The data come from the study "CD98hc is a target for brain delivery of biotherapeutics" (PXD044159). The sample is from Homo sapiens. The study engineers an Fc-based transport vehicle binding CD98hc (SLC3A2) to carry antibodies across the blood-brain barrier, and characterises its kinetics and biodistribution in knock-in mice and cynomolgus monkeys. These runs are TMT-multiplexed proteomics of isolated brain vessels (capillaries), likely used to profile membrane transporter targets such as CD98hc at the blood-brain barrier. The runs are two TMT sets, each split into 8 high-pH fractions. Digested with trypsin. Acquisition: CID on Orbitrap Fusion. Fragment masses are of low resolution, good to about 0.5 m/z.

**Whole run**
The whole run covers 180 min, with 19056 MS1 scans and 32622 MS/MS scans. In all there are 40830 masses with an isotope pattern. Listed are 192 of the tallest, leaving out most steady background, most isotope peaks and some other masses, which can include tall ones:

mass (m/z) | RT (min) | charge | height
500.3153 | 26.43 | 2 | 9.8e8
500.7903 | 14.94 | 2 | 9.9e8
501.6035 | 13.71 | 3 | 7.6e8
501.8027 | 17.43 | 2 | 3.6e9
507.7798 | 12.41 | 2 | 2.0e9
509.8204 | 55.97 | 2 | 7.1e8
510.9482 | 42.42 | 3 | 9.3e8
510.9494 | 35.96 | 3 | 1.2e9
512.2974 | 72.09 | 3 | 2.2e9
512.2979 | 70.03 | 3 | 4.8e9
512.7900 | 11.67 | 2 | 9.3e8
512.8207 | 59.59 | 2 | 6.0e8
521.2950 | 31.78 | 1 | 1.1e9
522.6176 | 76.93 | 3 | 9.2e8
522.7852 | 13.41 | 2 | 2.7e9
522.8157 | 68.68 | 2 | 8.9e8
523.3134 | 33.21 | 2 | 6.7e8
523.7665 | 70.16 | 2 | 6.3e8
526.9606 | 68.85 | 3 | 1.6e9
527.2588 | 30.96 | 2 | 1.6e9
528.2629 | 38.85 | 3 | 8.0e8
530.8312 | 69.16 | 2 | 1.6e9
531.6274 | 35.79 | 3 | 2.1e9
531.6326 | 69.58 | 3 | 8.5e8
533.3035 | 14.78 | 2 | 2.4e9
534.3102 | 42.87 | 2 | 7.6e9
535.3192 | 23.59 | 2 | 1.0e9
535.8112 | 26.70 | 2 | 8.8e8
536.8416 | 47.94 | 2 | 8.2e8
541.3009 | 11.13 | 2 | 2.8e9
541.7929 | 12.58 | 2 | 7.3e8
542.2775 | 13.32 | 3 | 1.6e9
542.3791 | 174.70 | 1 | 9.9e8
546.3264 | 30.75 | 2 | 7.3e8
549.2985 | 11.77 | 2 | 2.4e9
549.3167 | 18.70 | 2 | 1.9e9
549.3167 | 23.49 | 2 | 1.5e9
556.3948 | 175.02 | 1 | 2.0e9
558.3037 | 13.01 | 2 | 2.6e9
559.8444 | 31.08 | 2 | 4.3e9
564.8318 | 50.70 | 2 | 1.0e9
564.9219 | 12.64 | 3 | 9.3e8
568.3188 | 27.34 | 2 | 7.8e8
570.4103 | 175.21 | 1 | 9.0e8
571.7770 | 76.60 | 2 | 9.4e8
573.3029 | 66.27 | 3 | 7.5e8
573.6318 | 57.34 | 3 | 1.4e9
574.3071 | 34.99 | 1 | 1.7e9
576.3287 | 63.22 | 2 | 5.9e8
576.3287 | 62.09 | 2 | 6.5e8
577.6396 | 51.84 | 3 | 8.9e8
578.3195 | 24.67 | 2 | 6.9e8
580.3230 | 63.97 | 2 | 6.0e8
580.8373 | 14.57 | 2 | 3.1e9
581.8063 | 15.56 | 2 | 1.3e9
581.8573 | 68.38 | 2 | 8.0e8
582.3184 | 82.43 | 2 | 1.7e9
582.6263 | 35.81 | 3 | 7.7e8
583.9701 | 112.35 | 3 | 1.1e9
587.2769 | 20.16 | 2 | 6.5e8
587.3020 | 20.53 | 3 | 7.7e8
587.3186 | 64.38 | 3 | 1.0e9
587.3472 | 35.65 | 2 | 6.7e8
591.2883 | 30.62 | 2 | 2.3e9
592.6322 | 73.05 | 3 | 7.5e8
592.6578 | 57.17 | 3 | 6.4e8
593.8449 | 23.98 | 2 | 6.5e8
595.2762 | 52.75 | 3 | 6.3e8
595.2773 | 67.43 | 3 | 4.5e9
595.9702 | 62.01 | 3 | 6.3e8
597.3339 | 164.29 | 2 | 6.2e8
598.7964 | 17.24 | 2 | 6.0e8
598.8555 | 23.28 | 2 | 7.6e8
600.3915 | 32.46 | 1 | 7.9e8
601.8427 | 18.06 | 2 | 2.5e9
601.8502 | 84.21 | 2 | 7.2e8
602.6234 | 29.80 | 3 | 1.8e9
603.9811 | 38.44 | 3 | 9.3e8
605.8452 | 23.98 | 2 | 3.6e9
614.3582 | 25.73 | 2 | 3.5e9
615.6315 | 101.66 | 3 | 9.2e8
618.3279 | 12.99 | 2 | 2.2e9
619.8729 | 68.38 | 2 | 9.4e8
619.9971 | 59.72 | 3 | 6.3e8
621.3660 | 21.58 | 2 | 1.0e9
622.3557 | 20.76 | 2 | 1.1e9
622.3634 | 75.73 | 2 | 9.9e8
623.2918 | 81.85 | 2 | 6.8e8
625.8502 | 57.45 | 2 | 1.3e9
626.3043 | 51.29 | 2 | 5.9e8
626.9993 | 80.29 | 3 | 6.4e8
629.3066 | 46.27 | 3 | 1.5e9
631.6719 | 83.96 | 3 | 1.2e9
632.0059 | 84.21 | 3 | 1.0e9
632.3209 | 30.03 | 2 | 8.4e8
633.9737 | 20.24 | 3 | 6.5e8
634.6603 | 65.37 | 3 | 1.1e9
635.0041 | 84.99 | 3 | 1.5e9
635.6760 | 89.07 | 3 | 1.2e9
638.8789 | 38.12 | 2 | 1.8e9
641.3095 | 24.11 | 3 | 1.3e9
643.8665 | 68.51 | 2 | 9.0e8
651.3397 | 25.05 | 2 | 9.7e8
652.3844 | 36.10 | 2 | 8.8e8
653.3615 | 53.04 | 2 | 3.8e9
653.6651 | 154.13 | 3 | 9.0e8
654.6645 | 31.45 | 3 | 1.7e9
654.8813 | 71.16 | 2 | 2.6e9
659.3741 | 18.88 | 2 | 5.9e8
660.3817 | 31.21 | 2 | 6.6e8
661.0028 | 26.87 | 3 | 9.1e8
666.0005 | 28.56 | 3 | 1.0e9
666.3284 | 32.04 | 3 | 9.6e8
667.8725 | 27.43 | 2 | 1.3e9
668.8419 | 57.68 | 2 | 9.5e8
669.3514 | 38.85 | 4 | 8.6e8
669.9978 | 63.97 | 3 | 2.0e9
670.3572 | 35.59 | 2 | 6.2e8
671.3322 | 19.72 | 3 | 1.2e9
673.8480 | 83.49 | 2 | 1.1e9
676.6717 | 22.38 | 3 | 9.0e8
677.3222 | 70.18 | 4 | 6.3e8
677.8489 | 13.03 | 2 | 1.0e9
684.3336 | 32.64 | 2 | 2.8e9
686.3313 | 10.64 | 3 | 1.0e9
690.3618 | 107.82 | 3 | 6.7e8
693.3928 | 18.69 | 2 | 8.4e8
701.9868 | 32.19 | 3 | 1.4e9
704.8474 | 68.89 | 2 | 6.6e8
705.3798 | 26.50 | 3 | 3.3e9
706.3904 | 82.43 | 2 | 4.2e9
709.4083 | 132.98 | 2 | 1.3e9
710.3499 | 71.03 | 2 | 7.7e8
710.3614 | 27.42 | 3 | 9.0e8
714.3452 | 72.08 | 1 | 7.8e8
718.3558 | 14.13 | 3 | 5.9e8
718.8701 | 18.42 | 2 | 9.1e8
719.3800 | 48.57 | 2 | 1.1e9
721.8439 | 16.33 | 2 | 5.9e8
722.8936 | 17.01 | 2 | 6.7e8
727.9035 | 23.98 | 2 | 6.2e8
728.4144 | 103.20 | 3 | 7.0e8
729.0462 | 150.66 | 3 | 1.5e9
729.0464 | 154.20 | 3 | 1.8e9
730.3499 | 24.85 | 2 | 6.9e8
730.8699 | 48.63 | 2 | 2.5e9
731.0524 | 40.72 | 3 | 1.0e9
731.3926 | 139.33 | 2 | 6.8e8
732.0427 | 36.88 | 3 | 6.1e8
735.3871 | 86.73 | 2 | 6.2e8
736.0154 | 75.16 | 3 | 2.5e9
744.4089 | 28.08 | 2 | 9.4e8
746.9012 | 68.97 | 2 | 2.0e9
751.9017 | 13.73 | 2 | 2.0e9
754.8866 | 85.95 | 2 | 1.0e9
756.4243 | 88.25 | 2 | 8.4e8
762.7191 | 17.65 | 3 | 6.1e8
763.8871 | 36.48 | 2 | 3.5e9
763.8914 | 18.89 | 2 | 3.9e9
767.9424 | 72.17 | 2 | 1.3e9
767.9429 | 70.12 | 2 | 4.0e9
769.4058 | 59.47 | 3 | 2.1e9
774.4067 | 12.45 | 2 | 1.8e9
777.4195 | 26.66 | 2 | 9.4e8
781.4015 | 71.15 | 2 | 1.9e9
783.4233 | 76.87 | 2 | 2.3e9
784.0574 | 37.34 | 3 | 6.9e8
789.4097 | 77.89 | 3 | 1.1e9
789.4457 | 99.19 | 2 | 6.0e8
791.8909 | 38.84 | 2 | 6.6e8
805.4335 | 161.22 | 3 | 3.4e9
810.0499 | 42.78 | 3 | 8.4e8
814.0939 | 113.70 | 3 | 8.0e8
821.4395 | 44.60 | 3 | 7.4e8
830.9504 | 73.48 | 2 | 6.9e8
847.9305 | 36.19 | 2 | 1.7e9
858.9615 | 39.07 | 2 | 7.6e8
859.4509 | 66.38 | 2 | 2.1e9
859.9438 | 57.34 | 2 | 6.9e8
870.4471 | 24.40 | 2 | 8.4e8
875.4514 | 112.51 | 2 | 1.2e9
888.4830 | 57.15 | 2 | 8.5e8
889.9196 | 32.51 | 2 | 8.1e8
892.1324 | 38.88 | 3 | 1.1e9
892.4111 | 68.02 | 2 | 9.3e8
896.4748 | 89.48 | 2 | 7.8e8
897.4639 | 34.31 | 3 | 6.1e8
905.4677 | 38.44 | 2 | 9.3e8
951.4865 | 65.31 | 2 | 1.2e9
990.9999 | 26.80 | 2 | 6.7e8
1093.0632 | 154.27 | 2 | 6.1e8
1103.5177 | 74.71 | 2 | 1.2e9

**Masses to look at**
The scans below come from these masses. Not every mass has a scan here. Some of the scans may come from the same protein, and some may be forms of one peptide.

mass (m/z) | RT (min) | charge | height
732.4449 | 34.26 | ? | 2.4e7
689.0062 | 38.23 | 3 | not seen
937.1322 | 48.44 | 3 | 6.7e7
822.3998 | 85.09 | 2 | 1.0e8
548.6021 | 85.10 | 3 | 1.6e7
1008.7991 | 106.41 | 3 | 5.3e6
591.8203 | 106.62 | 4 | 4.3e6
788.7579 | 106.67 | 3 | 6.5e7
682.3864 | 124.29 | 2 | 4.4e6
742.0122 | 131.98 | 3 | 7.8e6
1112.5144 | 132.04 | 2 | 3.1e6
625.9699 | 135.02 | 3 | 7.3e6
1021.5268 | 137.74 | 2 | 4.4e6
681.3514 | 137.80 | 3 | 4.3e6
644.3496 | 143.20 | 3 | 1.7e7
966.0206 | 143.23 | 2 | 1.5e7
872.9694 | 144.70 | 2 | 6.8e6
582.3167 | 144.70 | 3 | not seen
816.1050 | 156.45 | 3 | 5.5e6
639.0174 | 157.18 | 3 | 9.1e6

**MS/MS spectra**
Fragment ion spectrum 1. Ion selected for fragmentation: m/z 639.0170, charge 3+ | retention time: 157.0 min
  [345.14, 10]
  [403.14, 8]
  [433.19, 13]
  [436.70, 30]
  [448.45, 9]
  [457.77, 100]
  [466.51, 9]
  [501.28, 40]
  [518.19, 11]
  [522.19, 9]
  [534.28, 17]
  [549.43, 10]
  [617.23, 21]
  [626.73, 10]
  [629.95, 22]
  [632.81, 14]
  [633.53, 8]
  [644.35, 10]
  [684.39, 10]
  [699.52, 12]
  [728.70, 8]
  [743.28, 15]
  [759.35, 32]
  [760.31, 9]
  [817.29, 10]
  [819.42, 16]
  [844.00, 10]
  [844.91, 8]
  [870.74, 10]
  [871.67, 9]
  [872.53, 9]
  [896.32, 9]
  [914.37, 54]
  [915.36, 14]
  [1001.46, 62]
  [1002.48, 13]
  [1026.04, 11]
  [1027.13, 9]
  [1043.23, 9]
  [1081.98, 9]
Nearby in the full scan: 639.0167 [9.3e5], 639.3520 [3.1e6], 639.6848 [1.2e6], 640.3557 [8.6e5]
What each peak is:
403.14,y3
436.70,b6++
457.77,y8++
501.28,b7++
518.19,y4
522.19,y9++
617.23,y5
644.35,b4
699.52,b11++
759.35,b5
760.31,b5 isotope
817.29,y7
870.74,b14++
872.53,b6
914.37,y8
915.36,y8 isotope
1001.46,b7
1002.48,b7 isotope
Best hit: (tmt)-AVMIDLEPTVVDEVR (high)
From: Tubulin alpha-8 chain (TUBA8, Q9NY65)

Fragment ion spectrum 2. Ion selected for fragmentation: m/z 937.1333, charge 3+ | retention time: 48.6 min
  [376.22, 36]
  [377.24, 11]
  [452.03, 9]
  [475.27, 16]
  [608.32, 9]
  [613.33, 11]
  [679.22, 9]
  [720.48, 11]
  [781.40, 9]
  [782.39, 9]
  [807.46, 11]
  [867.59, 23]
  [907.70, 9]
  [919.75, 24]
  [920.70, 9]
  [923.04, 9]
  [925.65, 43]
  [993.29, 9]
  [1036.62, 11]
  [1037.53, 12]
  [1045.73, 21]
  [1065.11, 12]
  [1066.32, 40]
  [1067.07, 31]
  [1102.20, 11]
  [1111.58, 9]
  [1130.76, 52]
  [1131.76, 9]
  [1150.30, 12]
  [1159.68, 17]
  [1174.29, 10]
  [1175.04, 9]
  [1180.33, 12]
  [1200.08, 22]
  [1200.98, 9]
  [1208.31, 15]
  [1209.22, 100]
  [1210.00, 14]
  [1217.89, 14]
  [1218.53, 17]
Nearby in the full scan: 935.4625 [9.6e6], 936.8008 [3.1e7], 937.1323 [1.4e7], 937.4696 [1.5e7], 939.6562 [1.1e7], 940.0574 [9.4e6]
What each peak is:
376.22,y1
377.24,y1 isotope
475.27,y2
613.33,b4
720.48,y5
781.40,b6
807.46,y6
925.65,b8
1036.62,y8
Best hit: (tmt)-APNTPASGANGDGSMSQTQSGSTVK(tmt) at M+1 (low); alternatively (tmt)-APNTPASGAN(deam)GDGSMSQTQSGSTVK(tmt) (very low)
From: Protease 1 (P15636, Achromobacter lyticus), a common contaminant

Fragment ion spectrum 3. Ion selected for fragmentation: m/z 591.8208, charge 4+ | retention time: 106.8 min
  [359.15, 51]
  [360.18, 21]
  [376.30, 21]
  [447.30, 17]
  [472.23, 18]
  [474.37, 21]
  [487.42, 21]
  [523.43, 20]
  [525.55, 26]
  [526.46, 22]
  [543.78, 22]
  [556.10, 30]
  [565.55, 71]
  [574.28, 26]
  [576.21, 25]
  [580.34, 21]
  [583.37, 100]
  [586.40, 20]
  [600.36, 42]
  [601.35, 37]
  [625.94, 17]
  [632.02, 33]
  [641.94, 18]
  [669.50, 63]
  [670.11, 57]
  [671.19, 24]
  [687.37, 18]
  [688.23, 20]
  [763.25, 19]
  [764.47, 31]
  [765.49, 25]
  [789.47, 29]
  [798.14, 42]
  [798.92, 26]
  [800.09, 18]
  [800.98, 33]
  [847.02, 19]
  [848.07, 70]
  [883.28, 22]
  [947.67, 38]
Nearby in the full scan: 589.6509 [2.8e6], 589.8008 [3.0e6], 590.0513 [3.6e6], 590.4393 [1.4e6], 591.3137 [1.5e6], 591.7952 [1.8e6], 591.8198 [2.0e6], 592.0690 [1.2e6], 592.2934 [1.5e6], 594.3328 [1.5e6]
What each peak is:
359.15,y3 or b1
472.23,y4
600.36,y5
669.50,y18+++
798.14,b12++
883.28,b14++
Best hit: (tmt)-ETIELVHTEPTDVAQLPSR (fairly high)
From: Twinfilin-2 (TWF2, Q6IBS0)

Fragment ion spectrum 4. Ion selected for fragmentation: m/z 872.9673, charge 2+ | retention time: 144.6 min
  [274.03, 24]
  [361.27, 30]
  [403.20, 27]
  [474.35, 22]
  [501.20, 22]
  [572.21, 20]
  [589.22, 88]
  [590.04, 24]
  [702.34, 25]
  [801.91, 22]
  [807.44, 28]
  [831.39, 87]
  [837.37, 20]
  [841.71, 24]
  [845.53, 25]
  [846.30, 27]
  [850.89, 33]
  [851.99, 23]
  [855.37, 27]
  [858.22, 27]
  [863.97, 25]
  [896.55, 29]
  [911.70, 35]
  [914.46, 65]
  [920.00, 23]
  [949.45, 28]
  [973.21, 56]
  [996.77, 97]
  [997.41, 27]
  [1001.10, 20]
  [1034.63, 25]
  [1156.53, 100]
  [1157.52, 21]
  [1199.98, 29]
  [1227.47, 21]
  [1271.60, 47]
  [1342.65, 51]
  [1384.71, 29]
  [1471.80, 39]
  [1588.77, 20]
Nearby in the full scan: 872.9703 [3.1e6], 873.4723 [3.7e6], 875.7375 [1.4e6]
Compared with scan 1, the neutral mass is about 170.11 Da lighter. Shared peaks include that scan's y3 and y8. Moved by the same mass: that scan's b4 to 474.35 (b2 here), b5 to 589.22 (b3 here), b6 to 702.34 (b4 here), b7 to 831.39 (b5 here).
What each peak is:
274.03,y2
361.27,b1
403.20,y3
474.35,b2
501.20,y4-NH3
572.21,b3-NH3
589.22,b3
590.04,b3 isotope
702.34,b4
831.39,b5
863.97,p-H2O++
914.46,y8
1156.53,y10
1157.52,y10 isotope
1271.60,y11
1342.65,b10
1384.71,y12
1471.80,b11
Best hit: (tmt)-MIDLEPTVVDEVR (high)
From: Tubulin alpha-8 chain (TUBA8, Q9NY65)

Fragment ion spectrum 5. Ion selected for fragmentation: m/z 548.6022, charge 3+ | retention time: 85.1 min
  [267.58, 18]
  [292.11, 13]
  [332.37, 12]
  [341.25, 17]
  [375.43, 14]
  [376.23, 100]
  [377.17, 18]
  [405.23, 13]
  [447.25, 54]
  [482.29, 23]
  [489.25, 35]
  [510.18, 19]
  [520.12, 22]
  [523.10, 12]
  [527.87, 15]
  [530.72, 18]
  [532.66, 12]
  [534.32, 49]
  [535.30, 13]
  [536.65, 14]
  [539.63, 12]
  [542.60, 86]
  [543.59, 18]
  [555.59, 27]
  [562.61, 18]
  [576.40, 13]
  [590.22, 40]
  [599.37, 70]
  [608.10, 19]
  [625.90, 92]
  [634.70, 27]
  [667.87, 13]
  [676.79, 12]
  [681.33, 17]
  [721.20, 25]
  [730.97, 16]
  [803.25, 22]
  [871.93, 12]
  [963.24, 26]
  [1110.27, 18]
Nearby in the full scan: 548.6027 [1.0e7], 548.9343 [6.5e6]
What each peak is:
267.58,y3++
292.11,b2
341.25,y4++
376.23,y1
405.23,b3
447.25,y2
482.29,b8++
520.12,b4
534.32,y3
535.30,y3 isotope
542.60,p-H2O+++
555.59,b9++
562.61,y8++
590.22,b10-H2O++
599.37,b10++
625.90,b11-H2O++
634.70,b11++
667.87,y10-H2O++
676.79,y10++
681.33,y4
803.25,b7
963.24,b8
1110.27,b9
Best hit: YQIDPDAC(cam)FSAK(tmt) (high)
From: Non-selective voltage-gated ion channel VDAC1 (VDAC1, P21796)

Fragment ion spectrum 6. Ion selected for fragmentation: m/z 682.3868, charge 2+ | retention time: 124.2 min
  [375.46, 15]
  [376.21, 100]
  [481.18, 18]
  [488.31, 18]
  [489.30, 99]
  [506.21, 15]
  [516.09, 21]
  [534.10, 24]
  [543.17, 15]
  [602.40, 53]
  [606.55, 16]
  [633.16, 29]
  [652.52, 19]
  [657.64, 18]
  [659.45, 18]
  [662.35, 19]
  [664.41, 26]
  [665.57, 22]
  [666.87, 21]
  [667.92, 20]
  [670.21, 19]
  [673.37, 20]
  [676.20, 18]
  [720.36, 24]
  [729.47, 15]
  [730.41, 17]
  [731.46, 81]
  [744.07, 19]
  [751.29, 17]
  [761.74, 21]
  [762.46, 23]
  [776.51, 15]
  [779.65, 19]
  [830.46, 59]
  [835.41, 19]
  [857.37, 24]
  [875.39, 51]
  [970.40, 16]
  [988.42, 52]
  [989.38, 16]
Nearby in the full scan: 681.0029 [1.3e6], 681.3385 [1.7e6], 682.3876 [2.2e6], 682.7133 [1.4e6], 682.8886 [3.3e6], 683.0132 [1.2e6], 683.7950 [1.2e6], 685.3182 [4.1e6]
What each peak is:
376.21,y1
489.30,y2
506.21,a5
516.09,b5-H2O
534.10,b5
602.40,y3
633.16,b6
673.37,p-H2O++
731.46,y4
830.46,y5
857.37,b8-H2O
875.39,b8
970.40,b9-H2O
988.42,b9
989.38,b9 isotope
Best hit: FGDDVVEIIK(tmt) (high)
From: Dedicator of cytokinesis protein 6 (DOCK6, Q96HP0)

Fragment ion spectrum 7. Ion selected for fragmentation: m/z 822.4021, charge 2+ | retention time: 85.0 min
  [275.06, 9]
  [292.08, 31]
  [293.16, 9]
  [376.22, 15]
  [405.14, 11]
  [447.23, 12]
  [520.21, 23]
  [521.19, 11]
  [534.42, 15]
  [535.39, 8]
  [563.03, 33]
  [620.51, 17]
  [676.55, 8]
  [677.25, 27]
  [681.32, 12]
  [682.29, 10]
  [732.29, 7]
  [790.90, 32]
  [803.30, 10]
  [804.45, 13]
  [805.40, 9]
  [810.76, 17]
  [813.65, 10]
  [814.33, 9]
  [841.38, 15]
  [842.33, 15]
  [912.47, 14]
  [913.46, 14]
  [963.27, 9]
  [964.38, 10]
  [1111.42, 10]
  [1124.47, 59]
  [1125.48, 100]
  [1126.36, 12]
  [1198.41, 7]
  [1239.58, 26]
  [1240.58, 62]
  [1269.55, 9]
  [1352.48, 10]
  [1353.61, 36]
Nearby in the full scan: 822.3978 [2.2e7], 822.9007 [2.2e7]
Same neutral mass as scan 5, at another charge and at about the same time. Shared peaks include that scan's b7, b8, y1, y2, y3, y4, y8++ and y10++.
What each peak is:
275.06,b2-NH3
292.08,b2
376.22,y1
405.14,b3
447.23,y2
520.21,b4
534.42,y3
563.03,y8++
620.51,y9++
677.25,y10++
681.32,y4
732.29,b6
803.30,b7
813.65,p-H2O++
814.33,p-NH3++
841.38,y5
912.47,y6
963.27,b8
1124.47,y8
1239.58,y9
1352.48,y10
Best hit: YQIDPDAC(cam)FSAK(tmt) (high)
From: Non-selective voltage-gated ion channel VDAC1 (VDAC1, P21796)

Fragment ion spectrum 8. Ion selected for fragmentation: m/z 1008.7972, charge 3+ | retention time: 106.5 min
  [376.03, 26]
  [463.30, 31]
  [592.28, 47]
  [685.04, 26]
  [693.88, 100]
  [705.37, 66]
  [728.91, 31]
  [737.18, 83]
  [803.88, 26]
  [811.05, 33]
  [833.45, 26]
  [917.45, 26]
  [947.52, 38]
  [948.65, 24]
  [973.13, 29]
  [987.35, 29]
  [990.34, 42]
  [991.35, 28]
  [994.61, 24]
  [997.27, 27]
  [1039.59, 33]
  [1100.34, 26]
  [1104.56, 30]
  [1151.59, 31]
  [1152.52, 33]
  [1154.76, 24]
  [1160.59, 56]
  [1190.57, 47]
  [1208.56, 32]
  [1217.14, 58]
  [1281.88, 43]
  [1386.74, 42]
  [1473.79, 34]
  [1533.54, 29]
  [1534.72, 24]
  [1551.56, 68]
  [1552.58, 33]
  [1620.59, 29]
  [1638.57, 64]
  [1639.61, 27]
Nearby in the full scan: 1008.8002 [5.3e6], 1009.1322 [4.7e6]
What each peak is:
376.03,y1
463.30,y2
592.28,y3
693.88,y10++
705.37,y4
833.45,y5
947.52,y6
948.65,y6 isotope
1039.59,b18++
1151.59,b20-H2O++
1160.59,b20++
1190.57,y8
1217.14,b21++
1281.88,b22++
1386.74,y10
1473.79,y11
1533.54,b13-H2O
1534.72,b13-H2O isotope
1551.56,b13
1552.58,b13 isotope
1620.59,b14-H2O
1638.57,b14
1639.61,b14 isotope
Best hit: DSGQWHYFDDNSVSPVNENQIESK(tmt) (fairly high)
From: Ubiquitin carboxyl-terminal hydrolase 11 (USP11, P51784)

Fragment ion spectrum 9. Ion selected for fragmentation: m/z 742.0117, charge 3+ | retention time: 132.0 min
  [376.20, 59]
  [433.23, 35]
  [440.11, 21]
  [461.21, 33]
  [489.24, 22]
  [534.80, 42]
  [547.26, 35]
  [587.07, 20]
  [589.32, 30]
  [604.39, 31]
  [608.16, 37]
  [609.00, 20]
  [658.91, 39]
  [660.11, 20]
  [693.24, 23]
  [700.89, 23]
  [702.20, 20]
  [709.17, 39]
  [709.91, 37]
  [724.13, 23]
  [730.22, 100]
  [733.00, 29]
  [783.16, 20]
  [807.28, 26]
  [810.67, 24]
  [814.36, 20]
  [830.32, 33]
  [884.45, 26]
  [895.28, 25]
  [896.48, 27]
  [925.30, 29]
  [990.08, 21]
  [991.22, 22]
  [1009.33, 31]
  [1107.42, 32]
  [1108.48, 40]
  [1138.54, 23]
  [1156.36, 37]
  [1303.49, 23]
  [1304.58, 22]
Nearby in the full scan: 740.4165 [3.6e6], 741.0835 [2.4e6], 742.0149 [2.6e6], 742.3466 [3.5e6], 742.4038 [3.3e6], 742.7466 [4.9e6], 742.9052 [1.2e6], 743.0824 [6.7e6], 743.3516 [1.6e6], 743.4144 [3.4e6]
What each peak is:
376.20,y1
433.23,y2
440.11,b4-H2O
461.21,y7++
534.80,y8++
547.26,y3
604.39,y4
608.16,y9++
658.91,y10++
709.17,y11++
783.16,y12++
807.28,b7
810.67,b14++
830.32,b15-H2O++
896.48,b16++
925.30,b17++
990.08,y16-H2O++
1009.33,b9
1156.36,b10
1303.49,b11
1304.58,b11 isotope
Best hit: INDDDSFTTFFSETGNGK(tmt) (high)
From: Tubulin alpha-8 chain (TUBA8, Q9NY65)

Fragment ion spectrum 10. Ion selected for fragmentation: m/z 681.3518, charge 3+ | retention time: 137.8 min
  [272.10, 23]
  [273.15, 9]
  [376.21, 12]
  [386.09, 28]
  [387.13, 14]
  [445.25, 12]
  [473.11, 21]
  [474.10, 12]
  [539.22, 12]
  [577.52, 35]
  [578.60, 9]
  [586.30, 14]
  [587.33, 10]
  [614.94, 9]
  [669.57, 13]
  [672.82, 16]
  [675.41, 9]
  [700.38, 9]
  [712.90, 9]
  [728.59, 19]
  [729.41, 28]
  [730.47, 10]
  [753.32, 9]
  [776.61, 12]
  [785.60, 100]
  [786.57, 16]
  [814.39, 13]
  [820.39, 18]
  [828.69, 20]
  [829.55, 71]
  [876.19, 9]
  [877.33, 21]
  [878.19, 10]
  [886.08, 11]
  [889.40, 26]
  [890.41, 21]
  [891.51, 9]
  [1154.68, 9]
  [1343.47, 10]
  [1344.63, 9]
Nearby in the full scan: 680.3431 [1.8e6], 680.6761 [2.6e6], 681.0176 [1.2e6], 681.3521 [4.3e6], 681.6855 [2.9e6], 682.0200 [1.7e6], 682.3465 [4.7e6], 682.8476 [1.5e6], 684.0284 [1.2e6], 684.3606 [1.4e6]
What each peak is:
272.10,y2
386.09,y3
445.25,b6++
473.11,y4
577.52,y10++
586.30,y5
614.94,b9++
672.82,b10++
675.41,p-H2O+++
785.60,b12++
814.39,y7
886.08,b14++
889.40,b6
1343.47,b10
1344.63,b10 isotope
Best hit: (tmt)-LMDNGEPELDIISNPR (high)
From: ATPase MORC2 (MORC2, Q9Y6X9)

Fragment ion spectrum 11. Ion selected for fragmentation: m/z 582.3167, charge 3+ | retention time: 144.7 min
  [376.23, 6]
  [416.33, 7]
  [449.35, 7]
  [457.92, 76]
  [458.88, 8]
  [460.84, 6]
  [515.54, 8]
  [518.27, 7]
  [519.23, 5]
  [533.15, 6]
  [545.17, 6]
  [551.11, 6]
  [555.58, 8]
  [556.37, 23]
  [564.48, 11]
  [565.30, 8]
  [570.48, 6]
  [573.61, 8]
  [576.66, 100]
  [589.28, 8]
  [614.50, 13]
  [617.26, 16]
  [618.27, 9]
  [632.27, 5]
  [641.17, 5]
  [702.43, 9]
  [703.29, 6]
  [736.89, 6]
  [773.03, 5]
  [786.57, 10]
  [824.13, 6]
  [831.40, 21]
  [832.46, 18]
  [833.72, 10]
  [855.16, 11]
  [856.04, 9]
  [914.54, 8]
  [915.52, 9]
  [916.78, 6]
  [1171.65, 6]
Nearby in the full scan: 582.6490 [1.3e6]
Same neutral mass as scan 4, at another charge and at about the same time. The peaks in common include that scan's b3, b4, b5 and y8.
What each peak is:
457.92,y8++
518.27,y4
576.66,p-H2O+++
589.28,b3
614.50,b9++
617.26,y5
702.43,b4
831.40,b5
914.54,y8
Best hit: (tmt)-MIDLEPTVVDEVR (fairly high)
From: Tubulin alpha-8 chain (TUBA8, Q9NY65)

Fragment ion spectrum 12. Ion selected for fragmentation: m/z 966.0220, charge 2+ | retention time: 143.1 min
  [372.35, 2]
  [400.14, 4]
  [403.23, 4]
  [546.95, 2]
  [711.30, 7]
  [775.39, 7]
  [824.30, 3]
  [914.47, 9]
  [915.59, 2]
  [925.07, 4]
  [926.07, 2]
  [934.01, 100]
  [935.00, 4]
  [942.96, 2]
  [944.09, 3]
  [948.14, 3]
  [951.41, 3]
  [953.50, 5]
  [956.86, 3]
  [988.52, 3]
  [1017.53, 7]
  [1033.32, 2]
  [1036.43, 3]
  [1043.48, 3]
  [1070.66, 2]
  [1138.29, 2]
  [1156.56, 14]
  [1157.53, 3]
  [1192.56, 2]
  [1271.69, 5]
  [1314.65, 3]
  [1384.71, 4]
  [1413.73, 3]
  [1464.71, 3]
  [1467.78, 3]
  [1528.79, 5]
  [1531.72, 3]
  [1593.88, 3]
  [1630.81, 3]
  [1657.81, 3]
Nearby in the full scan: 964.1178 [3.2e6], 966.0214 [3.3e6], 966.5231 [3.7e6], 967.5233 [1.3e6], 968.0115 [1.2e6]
Against scan 1, this peptide measures about 16.00 Da heavier. The peaks in common include scan 1's y3 and y8. Moved by the same mass: scan 1's b5 to 775.39, b7 to 1017.53.
What each peak is:
372.35,a2
403.23,y3
775.39,b5
914.47,y8
915.59,y8 isotope
1017.53,b7
1043.48,y9
1156.56,y10
1157.53,y10 isotope
1271.69,y11
1314.65,b10
1384.71,y12
1413.73,b11
1528.79,b12
1531.72,y13
1630.81,y14
1657.81,b13
Best hit: (tmt)-AVM(ox)IDLEPTVVDEVR (high)
From: Tubulin alpha-8 chain (TUBA8, Q9NY65)

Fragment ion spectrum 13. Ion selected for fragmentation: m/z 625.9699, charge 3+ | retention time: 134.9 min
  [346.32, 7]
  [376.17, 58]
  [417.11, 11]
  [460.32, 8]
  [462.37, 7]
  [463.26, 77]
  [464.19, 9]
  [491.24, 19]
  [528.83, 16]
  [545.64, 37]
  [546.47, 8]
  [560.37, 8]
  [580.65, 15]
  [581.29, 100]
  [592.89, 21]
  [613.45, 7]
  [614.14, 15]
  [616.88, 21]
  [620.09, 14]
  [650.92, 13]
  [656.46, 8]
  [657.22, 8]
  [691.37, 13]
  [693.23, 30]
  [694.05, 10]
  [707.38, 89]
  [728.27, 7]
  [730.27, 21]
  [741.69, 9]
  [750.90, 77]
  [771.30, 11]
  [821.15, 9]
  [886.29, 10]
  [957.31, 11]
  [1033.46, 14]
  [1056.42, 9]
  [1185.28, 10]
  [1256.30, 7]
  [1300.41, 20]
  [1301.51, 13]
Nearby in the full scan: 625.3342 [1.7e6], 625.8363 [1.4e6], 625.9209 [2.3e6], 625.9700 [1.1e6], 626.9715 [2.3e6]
What each peak is:
346.32,y4++
376.17,y1
460.32,y6++
463.26,y2
464.19,y2 isotope
528.83,b10++
581.29,b5
620.09,p-H2O+++
650.92,b12++
691.37,y4
707.38,b13++
728.27,b6
741.69,b14-H2O++
750.90,b14++
886.29,b8
957.31,b9
1056.42,b10
1300.41,b12
1301.51,b12 isotope
Best hit: TC(cam)GFDFTGAVEDISK(tmt) (high)
From: Aspartate aminotransferase, mitochondrial (GOT2, P00505)

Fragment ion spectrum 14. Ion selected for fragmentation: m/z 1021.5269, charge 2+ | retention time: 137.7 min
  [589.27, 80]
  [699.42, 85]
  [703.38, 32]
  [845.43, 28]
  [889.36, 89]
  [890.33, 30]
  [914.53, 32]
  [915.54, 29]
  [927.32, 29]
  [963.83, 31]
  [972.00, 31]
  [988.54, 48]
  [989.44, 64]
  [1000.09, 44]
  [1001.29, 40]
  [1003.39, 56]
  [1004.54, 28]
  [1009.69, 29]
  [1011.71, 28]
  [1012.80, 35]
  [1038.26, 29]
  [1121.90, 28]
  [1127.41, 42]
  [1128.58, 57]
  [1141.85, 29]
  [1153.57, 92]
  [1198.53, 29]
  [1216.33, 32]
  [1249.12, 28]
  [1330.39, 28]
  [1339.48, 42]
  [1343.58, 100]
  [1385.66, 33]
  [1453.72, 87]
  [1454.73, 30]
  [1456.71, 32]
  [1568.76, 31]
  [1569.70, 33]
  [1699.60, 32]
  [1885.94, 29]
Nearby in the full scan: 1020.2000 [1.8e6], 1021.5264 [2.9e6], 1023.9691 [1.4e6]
What each peak is:
589.27,b3
699.42,y6
703.38,b4
889.36,b6
890.33,b6 isotope
927.32,y8
1012.80,p-H2O++
1153.57,y10
1339.48,y12
1343.58,b10
1453.72,y13
1454.73,y13 isotope
1456.71,b11
1568.76,y14
1569.70,b12
1699.60,y15
Best hit: (tmt)-LMDNGEPELDIISNPR (high)
From: ATPase MORC2 (MORC2, Q9Y6X9)

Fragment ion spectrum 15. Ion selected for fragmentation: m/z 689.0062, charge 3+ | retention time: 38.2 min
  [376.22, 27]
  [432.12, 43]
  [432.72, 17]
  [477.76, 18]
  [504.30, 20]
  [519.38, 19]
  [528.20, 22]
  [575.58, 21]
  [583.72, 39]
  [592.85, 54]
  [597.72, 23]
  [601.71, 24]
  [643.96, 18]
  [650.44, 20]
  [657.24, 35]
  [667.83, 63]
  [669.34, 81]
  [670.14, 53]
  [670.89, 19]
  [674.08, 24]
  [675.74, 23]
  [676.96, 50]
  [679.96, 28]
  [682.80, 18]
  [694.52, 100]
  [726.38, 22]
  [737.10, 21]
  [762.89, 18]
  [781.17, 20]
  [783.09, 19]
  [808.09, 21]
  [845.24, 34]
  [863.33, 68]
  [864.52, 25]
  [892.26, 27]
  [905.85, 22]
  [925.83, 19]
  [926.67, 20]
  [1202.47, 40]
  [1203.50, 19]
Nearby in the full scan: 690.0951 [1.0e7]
What each peak is:
376.22,y1
432.12,y5++
477.76,b10-H2O++
504.30,y2
528.20,b11-H2O++
592.85,b12-H2O++
597.72,y8++
601.71,b12++
650.44,b13++
676.96,y10++
781.17,b15++
845.24,b16++
863.33,y5
1202.47,b12
1203.50,b12 isotope
Best hit: HSLNSSSASTTEPDFQK(tmt) (fairly high)
From: Leucine-rich PPR motif-containing protein, mitochondrial (LRPPRC, P42704)

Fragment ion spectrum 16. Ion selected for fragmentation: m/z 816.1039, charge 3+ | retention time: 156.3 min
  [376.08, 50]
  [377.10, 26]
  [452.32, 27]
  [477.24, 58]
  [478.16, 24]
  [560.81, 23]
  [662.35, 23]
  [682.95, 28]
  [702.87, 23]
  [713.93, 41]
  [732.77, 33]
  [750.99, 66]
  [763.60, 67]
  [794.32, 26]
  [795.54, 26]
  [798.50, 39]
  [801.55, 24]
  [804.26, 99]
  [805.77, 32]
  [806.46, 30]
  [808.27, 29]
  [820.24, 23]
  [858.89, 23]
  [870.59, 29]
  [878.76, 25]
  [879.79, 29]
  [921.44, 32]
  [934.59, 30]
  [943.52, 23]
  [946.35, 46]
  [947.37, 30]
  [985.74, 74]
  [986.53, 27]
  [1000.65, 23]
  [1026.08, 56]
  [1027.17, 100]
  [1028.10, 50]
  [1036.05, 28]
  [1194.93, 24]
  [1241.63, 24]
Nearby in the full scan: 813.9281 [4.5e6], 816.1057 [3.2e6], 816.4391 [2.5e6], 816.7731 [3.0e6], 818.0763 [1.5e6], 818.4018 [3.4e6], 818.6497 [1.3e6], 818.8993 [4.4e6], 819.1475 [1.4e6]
What each peak is:
376.08,y1
477.24,y2
478.16,y2 isotope
702.87,y11++
713.93,b14++
750.99,y12++
763.60,b15++
808.27,y5
820.24,b16++
870.59,y14-H2O++
879.79,y14++
921.44,y6
934.59,y15-H2O++ or b18++
943.52,y15++
946.35,b9
947.37,b9 isotope
985.74,b19++
1036.05,b20++ or y17++
1241.63,b12
Best hit: ASAFALQEQPVVNAVIDDTTK(tmt) (high)
From: Dihydrolipoyllysine-residue succinyltransferase component of 2-oxoglutarate dehydrogenase complex, mitochondrial (DLST, P36957)

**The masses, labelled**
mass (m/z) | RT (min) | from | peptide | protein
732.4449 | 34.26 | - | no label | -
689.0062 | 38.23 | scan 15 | HSLNSSSASTTEPDFQK(tmt) | LRPPRC
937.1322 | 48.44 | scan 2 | (tmt)-APNTPASGANGDGSMSQTQSGSTVK(tmt) at M+1 (modification uncertain) | Protease 1 (P15636) of Achromobacter lyticus, a contaminant
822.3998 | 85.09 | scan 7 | YQIDPDAC(cam)FSAK(tmt) | VDAC1
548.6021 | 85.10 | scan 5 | YQIDPDAC(cam)FSAK(tmt) | VDAC1
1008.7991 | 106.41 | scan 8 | DSGQWHYFDDNSVSPVNENQIESK(tmt) | USP11
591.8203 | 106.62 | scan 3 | (tmt)-ETIELVHTEPTDVAQLPSR | TWF2
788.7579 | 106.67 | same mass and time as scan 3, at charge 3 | (tmt)-ETIELVHTEPTDVAQLPSR | TWF2
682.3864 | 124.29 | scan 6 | FGDDVVEIIK(tmt) | DOCK6
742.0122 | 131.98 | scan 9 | INDDDSFTTFFSETGNGK(tmt) | TUBA8
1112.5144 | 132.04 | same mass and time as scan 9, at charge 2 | INDDDSFTTFFSETGNGK(tmt) | TUBA8
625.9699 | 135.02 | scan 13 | TC(cam)GFDFTGAVEDISK(tmt) | GOT2
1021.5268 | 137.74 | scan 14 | (tmt)-LMDNGEPELDIISNPR | MORC2
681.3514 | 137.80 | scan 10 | (tmt)-LMDNGEPELDIISNPR | MORC2
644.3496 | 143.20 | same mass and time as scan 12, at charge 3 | (tmt)-AVM(ox)IDLEPTVVDEVR | TUBA8
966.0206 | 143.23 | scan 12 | (tmt)-AVM(ox)IDLEPTVVDEVR | TUBA8
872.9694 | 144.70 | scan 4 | (tmt)-MIDLEPTVVDEVR | TUBA8
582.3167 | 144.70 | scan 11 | (tmt)-MIDLEPTVVDEVR | TUBA8
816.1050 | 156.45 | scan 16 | ASAFALQEQPVVNAVIDDTTK(tmt) | DLST
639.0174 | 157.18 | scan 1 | (tmt)-AVMIDLEPTVVDEVR | TUBA8

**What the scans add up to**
- Scans 1, 4, 9, 11 and 12: 3 peptides of Tubulin alpha-8 chain (TUBA8, Q9NY65). These scans cover residues 43-60 and 65-79 of its 449 residues.